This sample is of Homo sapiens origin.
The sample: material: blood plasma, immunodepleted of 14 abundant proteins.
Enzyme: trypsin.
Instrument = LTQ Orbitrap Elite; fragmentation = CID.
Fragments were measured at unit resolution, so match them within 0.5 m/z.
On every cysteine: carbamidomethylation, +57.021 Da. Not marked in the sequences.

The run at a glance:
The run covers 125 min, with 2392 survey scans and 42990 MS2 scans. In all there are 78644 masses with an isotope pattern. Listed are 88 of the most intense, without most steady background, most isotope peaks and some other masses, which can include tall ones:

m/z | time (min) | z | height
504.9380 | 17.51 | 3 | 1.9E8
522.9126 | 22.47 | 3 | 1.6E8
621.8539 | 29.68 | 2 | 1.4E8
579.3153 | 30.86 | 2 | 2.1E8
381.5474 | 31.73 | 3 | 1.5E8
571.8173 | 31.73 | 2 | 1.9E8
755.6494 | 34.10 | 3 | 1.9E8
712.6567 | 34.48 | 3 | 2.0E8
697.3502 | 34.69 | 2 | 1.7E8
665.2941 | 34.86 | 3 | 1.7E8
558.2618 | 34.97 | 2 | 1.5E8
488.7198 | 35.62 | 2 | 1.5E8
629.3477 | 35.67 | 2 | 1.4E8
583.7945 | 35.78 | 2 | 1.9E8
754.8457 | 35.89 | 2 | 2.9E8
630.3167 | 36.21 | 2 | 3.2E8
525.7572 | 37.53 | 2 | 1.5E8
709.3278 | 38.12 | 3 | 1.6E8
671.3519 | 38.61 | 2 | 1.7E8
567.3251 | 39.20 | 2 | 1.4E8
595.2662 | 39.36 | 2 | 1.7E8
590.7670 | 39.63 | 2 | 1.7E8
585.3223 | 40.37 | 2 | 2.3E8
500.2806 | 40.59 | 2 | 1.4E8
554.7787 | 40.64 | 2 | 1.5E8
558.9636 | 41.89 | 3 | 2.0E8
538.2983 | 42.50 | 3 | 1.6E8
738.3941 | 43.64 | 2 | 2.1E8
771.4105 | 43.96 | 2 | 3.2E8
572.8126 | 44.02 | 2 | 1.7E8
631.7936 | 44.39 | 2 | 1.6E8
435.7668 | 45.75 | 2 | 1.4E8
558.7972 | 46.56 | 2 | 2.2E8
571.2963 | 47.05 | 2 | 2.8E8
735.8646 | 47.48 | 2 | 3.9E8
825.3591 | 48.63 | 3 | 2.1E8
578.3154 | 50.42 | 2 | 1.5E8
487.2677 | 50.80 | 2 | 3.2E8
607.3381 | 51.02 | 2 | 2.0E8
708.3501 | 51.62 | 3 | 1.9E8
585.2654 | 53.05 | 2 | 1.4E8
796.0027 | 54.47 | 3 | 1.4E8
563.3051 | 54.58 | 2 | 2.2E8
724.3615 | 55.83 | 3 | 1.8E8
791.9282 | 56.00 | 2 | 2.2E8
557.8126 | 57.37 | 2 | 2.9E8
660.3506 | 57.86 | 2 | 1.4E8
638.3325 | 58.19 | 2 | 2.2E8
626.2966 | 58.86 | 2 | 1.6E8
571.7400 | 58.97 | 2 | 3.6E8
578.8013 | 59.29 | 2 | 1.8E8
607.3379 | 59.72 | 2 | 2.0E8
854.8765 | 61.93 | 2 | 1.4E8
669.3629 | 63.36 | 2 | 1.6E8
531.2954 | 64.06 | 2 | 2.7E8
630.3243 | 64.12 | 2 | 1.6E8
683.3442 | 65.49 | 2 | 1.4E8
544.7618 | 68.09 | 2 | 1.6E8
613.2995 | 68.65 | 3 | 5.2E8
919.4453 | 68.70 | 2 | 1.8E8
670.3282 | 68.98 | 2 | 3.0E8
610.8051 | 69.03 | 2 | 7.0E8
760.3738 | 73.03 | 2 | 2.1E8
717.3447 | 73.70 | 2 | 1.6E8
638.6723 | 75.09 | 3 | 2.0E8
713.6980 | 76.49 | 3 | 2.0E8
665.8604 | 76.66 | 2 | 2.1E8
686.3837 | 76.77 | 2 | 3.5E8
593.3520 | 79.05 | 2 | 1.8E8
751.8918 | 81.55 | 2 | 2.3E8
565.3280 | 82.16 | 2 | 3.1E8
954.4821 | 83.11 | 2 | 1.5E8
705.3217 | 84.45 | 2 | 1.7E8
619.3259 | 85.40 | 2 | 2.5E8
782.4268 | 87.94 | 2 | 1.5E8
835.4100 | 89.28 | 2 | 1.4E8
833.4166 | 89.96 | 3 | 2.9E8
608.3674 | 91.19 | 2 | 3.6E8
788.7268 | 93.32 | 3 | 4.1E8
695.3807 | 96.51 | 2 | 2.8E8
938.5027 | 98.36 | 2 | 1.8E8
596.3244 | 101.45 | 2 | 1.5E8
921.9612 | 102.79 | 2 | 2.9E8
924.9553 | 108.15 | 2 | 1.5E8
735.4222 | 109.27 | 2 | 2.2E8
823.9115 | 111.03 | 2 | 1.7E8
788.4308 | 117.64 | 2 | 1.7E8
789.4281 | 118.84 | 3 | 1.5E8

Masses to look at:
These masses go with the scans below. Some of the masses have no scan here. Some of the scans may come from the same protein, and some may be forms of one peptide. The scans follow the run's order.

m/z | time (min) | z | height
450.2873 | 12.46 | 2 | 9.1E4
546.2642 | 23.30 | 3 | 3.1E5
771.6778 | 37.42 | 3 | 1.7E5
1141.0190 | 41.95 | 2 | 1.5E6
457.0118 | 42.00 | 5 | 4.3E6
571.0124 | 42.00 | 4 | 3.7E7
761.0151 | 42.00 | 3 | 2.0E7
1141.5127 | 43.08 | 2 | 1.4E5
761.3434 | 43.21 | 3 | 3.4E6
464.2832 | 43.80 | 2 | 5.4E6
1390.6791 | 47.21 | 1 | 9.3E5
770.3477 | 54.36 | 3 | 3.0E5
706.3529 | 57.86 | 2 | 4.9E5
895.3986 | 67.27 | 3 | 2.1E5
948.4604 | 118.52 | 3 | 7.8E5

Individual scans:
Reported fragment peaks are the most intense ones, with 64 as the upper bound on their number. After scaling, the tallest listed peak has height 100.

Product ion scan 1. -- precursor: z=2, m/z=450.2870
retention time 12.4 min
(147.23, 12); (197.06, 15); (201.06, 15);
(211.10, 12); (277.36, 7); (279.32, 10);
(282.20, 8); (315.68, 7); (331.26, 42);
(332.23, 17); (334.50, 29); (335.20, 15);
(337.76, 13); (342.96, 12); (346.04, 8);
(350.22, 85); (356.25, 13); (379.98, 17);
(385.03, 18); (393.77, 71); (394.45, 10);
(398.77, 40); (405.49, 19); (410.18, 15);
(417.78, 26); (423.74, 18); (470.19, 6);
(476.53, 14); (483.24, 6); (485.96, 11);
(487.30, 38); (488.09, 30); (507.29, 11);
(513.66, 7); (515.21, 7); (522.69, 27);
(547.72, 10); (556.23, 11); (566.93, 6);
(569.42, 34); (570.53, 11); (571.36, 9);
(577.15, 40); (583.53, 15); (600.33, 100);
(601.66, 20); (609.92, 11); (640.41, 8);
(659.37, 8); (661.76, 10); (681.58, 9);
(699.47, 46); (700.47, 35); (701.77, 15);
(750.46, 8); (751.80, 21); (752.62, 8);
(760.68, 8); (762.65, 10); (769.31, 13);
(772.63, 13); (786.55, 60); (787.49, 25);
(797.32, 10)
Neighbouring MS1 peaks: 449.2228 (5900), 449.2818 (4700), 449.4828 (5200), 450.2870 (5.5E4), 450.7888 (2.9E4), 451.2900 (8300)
Annotated peaks: 147.23: y1+, 331.26: y3+, 487.30: y4+, 600.33: y5+, 699.47: y6+, 350.22: y6++, 786.55: y7+, 393.77: y7++, 201.06: b2+, 569.42: b5+, 282.20: b3-H2O+, 570.53: b5+ M+1, 787.49: y7+ M+1
Peptide matches:
* ISVIRPSK (prob. 99%)

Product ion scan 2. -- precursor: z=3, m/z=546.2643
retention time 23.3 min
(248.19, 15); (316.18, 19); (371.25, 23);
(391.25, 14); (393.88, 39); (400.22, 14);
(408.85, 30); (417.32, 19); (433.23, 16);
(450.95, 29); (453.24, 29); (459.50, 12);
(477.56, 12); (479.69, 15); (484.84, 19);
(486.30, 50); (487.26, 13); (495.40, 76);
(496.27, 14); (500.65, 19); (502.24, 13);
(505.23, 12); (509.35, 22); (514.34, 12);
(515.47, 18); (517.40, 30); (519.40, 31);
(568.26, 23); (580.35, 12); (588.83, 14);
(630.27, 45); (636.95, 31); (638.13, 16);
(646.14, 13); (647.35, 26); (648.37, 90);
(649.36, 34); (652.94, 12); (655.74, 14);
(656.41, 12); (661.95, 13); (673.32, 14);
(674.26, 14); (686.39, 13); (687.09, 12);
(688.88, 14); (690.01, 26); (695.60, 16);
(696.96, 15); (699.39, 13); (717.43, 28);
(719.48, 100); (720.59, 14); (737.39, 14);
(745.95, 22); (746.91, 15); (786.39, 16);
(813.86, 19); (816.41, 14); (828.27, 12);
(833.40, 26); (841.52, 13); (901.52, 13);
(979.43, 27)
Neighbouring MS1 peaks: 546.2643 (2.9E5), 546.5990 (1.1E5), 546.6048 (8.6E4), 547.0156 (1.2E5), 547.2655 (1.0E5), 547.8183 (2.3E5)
Annotated peaks: 248.19: y2+, 648.37: y5+, 719.48: y6+, 833.40: y7+, 417.32: y7++, 661.95: y12++, 630.27: b6+, 717.43: b7+, 495.40: b10++, 646.14: b12++, 695.60: b13++, 393.88: b8-H2O++, 486.30: b10-H2O++, 636.95: b12-H2O++, 515.47: b5+ or y4-H2O+, 745.95: b14++ or y14-H2O++, 649.36: y5+ M+1, 720.59: y6+ M+1
Peptide matches:
* KVSEADSSNADWVTK (prob. 99%)

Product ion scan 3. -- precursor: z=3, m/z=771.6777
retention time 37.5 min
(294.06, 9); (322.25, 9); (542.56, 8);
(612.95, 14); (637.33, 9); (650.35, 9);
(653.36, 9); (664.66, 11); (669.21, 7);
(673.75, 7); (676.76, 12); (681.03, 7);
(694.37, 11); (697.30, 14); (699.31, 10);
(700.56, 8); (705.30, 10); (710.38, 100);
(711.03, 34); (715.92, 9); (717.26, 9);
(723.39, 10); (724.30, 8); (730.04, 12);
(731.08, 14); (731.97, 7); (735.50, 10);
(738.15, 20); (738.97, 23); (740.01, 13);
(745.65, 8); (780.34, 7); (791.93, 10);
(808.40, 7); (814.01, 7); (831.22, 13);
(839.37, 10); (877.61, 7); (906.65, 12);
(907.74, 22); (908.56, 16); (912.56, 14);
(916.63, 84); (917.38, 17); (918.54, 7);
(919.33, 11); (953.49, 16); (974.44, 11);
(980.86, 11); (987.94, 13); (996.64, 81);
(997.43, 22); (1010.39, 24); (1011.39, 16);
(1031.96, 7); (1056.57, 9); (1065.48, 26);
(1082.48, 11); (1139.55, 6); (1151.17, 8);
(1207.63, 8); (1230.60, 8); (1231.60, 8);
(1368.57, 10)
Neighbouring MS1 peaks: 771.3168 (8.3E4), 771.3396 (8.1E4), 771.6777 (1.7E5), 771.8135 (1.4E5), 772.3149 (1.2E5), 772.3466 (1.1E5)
Annotated peaks: 653.36: y4+, 839.37: y6+, 953.49: y7+, 1082.48: y8+, 916.63: y14++, 996.64: y15++, 710.38: y16+++, 322.25: b3+, 735.50: b6+, 1231.60: b10+, 681.03: b11++, 738.15: b12++, 831.22: b14++, 912.56: b15++, 294.06: a3+
Peptide matches:
* AIHCPRPHDFENGEYW[Dioxidation]PR (prob. 85%)
* none of these (prob. 15%)

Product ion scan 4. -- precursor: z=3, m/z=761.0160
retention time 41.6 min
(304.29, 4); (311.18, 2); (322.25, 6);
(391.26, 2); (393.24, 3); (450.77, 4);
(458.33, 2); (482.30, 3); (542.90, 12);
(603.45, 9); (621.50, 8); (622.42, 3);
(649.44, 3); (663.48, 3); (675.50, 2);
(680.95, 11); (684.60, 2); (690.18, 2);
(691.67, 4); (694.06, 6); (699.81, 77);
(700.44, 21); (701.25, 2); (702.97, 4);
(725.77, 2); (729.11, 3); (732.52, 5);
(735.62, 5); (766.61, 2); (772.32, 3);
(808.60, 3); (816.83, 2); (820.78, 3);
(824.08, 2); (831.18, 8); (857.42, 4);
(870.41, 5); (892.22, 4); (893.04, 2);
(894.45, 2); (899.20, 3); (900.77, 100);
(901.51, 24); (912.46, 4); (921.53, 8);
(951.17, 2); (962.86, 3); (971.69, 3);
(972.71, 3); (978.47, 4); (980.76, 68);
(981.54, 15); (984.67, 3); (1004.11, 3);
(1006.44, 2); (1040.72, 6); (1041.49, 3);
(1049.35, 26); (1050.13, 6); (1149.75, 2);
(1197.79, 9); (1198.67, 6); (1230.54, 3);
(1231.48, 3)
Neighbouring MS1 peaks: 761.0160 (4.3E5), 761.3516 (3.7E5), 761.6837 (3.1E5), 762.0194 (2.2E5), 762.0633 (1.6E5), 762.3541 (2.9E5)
Relative to scan 3, this peptide measures about 31.99 Da lighter. The peaks in common include scan 3's b3+, b6+, b11++ and b14++. Shifted by that mass, divided by the ion's charge: scan 3's y4+ to 621.50, y7+ to 921.53, y14++ to 900.77, y15++ to 980.76, y16+++ to 699.81.
Annotated peaks: 458.33: y3+, 621.50: y4+, 921.53: y7+, 1197.79: y9+, 900.77: y14++, 980.76: y15++, 1049.35: y16++, 699.81: y16+++, 322.25: b3+, 482.30: b4+, 735.62: b6+, 542.90: b9++, 680.95: b11++, 766.61: b13++, 831.18: b14++, 603.45: y4-H2O+, 732.52: y5-H2O+, 304.29: b3-H2O+, 622.42: y4+ M+1, 1198.67: y9+ M+1
Peptide matches:
* AIHCPRPHDFENGEYWPR (prob. 99%)

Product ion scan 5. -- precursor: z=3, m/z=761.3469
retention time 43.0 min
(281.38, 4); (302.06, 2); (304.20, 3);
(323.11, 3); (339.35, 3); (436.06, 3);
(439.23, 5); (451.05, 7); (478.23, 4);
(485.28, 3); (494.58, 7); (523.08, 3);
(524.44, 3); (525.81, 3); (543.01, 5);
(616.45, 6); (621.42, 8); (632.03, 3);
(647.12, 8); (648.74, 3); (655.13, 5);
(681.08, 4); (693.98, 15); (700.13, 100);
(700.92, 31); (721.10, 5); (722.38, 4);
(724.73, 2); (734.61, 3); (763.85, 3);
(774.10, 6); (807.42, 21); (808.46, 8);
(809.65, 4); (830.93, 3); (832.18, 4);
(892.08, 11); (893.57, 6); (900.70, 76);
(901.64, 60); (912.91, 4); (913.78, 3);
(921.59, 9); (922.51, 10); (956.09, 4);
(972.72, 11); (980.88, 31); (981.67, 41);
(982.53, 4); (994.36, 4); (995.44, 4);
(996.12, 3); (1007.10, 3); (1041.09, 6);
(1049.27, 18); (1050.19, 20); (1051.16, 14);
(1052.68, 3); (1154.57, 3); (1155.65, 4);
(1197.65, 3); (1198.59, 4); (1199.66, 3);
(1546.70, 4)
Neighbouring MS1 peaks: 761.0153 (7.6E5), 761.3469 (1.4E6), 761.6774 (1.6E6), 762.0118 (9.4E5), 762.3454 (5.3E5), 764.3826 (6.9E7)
Against scan 4, the neutral mass is about 0.99 Da heavier. Recurring here: scan 4's b9++, b11++, y4+, y14++, y15++, y16++ and y16+++.
Annotated peaks: 621.42: y4+, 807.42: y6+, 922.51: y7+, 1198.59: y9+, 900.70: y14++, 980.88: y15++, 1049.27: y16++, 700.13: y16+++, 485.28: b8++, 543.01: b9++, 616.45: b10++, 681.08: b11++, 912.91: b15++, 892.08: y14-H2O++, 304.20: b3-H2O+, 808.46: y6+ M+1, 1199.66: y9+ M+1
Peptide matches:
* AIHCPRPHDFEN[Deamidated]GEYWPR (prob. 80%)
* AIHCPRPHDFENGEYWPR picked at isotope +1 (prob. 5%)

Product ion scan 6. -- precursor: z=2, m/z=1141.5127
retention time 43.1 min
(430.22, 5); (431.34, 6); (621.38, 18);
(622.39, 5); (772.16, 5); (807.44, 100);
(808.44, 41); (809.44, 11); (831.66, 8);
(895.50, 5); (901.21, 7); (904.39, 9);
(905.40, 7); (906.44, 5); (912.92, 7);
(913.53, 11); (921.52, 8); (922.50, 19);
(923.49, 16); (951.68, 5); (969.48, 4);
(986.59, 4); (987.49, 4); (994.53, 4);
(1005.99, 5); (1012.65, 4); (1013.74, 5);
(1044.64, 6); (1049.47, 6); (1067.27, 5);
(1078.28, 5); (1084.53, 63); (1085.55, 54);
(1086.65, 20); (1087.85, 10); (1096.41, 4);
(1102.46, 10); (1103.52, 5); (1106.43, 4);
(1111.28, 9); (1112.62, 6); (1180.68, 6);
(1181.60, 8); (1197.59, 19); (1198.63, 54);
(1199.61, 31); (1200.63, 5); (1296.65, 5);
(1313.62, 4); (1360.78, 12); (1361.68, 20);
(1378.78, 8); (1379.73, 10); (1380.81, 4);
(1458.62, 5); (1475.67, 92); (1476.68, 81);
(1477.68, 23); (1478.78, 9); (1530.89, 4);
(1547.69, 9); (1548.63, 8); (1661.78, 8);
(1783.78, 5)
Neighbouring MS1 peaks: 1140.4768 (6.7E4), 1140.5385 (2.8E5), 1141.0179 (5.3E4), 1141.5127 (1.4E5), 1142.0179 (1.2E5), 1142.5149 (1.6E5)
Compared with scan 4, the neutral mass is about 0.98 Da heavier. Shared peaks include scan 4's y4+, y14++ and y16++.
Annotated peaks: 621.38: y4+, 807.44: y6+, 922.50: y7+, 1198.63: y9+, 1313.62: y10+, 1547.69: y12+, 901.21: y14++, 1049.47: y16++, 969.48: b8+, 1084.53: b9+, 1360.78: b11+, 1475.67: b12+, 1661.78: b14+, 912.92: b15++, 1005.99: b16++, 1180.68: y9-H2O+, 1181.60: y9-NH3+, 1296.65: y10-NH3+, 1783.78: y14-NH3+, 1458.62: b12-NH3+, 622.39: y4+ M+1, 808.44: y6+ M+1, 1085.55: b9+ M+1, 1199.61: y9+ M+1, 1476.68: b12+ M+1, 1548.63: y12+ M+1
Peptide matches:
* AIHCPRPHDFEN[Deamidated]GEYWPR (prob. 99%)

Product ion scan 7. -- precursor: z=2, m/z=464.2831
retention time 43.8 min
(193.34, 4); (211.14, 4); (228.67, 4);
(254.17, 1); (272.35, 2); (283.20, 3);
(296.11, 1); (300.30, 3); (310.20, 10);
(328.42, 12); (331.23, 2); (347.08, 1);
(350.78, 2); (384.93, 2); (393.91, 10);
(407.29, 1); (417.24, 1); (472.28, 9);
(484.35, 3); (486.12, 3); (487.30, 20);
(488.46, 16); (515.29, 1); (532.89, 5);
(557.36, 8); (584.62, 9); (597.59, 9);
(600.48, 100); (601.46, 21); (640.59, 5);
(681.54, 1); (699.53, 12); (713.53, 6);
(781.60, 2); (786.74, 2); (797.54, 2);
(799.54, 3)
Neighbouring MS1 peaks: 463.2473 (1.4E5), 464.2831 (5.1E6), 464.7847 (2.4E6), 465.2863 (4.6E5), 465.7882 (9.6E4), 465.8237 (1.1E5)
Relative to scan 1, this peptide measures about 27.99 Da heavier. The peaks in common include scan 1's y3+, y4+, y5+, y6+ and y7++. Shifted by that mass: that scan's b5+ to 597.59.
Annotated peaks: 331.23: y3+, 487.30: y4+, 600.48: y5+, 699.53: y6+, 393.91: y7++, 328.42: b3+, 597.59: b5+, 781.60: b7+, 211.14: b2-H2O+, 310.20: b3-H2O+, 300.30: a3+, 601.46: y5+ M+1
Peptide matches:
* [Formyl]-ISVIRPSK (prob. 85%)
* IS[Formyl]VIRPSK (prob. 5%)

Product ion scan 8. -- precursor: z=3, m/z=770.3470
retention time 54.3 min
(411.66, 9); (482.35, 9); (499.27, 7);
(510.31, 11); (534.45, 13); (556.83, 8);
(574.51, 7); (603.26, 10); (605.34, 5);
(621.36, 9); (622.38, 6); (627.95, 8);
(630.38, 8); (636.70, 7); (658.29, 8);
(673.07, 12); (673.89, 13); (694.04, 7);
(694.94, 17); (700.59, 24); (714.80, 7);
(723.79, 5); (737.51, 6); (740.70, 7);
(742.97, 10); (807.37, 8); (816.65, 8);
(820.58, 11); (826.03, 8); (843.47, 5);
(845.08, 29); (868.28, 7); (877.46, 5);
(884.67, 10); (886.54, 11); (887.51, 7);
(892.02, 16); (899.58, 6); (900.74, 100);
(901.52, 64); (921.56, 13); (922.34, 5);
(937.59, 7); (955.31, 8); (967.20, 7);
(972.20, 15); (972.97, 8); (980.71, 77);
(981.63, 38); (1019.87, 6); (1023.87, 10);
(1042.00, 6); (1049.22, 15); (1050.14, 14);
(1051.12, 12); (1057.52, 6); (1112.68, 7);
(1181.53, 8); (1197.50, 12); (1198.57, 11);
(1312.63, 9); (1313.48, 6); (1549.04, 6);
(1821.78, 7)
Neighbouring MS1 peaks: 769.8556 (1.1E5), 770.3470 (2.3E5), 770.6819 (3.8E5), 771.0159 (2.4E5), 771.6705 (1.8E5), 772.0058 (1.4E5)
Relative to scan 4, the neutral mass is about 27.99 Da heavier. The peaks in common include that scan's y4+, y7+, y9+, y14++, y15++ and y16++. Shifted by that mass, divided by the ion's charge: scan 4's b4+ to 510.31, b9++ to 556.83, b11++ to 694.94, b14++ to 845.08.
Annotated peaks: 621.36: y4+, 807.37: y6+, 921.56: y7+, 1197.50: y9+, 1312.63: y10+, 900.74: y14++, 980.71: y15++, 1049.22: y16++, 737.51: y17+++, 510.31: b4+, 499.27: b8++, 1112.68: b9+, 556.83: b9++, 630.38: b10++, 694.94: b11++, 845.08: b14++, 603.26: y4-H2O+, 742.97: b12-H2O++, 1313.48: y10+ M+1
Peptide matches:
* [Formyl]-AIHCPRPHDFENGEYWPR (prob. 75%)
* none of these (prob. 25%)

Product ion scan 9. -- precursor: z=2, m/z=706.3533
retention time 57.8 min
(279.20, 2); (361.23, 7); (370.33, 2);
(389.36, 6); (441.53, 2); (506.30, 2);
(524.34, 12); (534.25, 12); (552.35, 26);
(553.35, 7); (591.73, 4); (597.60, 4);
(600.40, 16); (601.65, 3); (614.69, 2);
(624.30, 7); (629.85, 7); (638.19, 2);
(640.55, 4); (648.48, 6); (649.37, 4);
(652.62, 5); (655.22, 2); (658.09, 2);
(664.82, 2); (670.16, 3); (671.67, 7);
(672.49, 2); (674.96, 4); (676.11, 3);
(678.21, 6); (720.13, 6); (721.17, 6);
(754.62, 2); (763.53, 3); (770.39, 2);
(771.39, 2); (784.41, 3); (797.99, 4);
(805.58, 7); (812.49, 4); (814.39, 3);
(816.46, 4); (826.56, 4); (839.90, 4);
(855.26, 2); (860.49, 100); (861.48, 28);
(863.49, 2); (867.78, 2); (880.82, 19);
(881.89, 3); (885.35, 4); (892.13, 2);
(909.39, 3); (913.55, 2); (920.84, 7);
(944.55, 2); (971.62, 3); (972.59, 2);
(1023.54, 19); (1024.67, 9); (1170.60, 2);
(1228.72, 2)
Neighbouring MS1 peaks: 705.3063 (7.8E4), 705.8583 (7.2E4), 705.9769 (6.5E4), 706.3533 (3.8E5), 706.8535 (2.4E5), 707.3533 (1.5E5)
Annotated peaks: 600.40: y5+, 763.53: y6+, 860.49: y7+, 1023.54: y8+, 1170.60: y9+, 389.36: b4+, 552.35: b5+, 812.49: b7+, 909.39: b8+, 534.25: b5-H2O+, 361.23: a4+, 524.34: a5+, 784.41: a7+, 553.35: b5+ M+1, 861.48: y7+ M+1, 1024.67: y8+ M+1
Peptide matches:
* PSGFYPYPVQTR (prob. 99%)

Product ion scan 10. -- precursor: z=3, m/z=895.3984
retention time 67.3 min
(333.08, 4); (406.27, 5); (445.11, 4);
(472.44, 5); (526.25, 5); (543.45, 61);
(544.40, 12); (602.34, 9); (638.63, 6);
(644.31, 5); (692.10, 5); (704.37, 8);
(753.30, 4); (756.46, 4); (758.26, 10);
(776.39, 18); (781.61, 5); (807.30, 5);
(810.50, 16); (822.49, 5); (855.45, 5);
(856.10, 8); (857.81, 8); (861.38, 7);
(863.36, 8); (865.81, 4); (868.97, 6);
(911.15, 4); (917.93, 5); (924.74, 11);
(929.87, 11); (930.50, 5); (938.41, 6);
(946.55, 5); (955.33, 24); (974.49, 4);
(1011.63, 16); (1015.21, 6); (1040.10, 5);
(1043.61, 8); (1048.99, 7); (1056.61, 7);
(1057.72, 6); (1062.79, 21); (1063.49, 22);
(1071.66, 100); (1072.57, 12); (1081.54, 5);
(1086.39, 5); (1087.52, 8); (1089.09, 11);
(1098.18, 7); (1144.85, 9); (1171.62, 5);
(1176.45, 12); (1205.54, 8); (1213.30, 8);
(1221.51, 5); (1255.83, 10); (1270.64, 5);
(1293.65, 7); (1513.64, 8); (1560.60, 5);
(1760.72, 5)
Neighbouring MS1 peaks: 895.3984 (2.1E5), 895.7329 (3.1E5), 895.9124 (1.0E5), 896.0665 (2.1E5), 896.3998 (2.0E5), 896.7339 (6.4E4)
Annotated peaks: 543.45: y5+, 810.50: y8+, 924.74: y9+, 1011.63: y10+, 1171.62: y11+, 955.33: y18++, 776.39: b7+, 1293.65: b12+, 1513.64: b14+, 1760.72: b16+, 1071.66: b20++, 1176.45: b22++, 1255.83: b24++, 544.40: y5+ M+1
Peptide matches:
* W[Dioxidation]SGQTAICDNGAGYCSNPGIPIGTR (prob. 35%)
* none of these (prob. 65%)

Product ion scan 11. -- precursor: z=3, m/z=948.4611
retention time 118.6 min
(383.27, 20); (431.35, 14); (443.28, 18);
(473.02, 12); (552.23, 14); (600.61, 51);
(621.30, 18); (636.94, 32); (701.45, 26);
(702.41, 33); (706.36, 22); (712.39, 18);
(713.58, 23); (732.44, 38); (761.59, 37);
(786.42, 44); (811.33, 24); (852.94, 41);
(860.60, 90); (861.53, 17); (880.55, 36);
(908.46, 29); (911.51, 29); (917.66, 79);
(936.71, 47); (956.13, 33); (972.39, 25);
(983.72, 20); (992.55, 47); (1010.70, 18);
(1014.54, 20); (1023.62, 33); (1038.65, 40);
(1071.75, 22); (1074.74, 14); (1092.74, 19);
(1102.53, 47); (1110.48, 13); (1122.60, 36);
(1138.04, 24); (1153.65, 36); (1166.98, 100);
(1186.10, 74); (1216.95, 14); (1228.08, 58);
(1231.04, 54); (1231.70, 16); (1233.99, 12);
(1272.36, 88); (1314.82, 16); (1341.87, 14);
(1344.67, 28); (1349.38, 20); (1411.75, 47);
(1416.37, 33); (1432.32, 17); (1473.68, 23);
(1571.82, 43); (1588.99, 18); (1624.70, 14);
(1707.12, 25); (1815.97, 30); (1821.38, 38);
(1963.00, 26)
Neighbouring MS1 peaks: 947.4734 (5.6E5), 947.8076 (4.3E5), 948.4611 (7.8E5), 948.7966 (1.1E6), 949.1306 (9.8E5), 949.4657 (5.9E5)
Compared with scan 9, the neutral mass is about 1431.67 Da heavier. The peaks in common include that scan's y5+, y7+ and y8+.
Annotated peaks: 600.61: y5+, 860.60: y7+, 1023.62: y8+, 1314.82: y11+, 1411.75: y12+, 706.36: y12++, 1571.82: y13+, 786.42: y13++, 917.66: y15++, 1963.00: y16+, 1038.65: y17++, 1138.04: y19++, 1166.98: y20++, 1231.04: y21++, 383.27: b3+, 1010.70: b9+, 992.55: b17++, 1122.60: b19++, 1815.97: y15-H2O+, 552.23: b5-NH3+, 983.72: b17-H2O++, 861.53: y7+ M+1
Peptide matches:
* [Formyl]-LLQEGQALEYVCPSGFYPYPVQTR (prob. 55%)
* none of these (prob. 45%)

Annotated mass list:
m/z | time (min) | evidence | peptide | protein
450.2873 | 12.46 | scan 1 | ISVIRPSK | CFB
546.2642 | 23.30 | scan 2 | KVSEADSSNADWVTK | CFB
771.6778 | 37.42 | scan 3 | AIHCPRPHDFENGEYW[Dioxidation]PR | CFB
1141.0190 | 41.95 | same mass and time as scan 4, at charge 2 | AIHCPRPHDFENGEYWPR | CFB
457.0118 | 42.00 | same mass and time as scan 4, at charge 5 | AIHCPRPHDFENGEYWPR | CFB
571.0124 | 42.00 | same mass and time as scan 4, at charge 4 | AIHCPRPHDFENGEYWPR | CFB
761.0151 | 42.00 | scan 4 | AIHCPRPHDFENGEYWPR | CFB
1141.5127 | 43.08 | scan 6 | AIHCPRPHDFEN[Deamidated]GEYWPR | CFB
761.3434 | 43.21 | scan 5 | AIHCPRPHDFEN[Deamidated]GEYWPR (modification uncertain) | CFB
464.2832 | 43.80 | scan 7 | [Formyl]-ISVIRPSK (site uncertain) | CFB
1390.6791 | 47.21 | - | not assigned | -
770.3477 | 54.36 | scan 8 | [Formyl]-AIHCPRPHDFENGEYWPR (uncertain) | CFB, if the peptide is right
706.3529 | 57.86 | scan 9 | PSGFYPYPVQTR | CFB
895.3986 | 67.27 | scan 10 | W[Dioxidation]SGQTAICDNGAGYCSNPGIPIGTR (only a guess) | CFB, if the peptide is right
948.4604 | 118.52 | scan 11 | [Formyl]-LLQEGQALEYVCPSGFYPYPVQTR (uncertain) | CFB, if the peptide is right

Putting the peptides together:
- Scans 1, 2, 3, 4, 5, 6, 7 and 9: 4 peptides of Complement factor B (CFB, P00751). These scans cover residues 63-74, 100-117, 323-337 and 499-506 of its 764 residues. Scans 8, 10 and 11 may belong here too.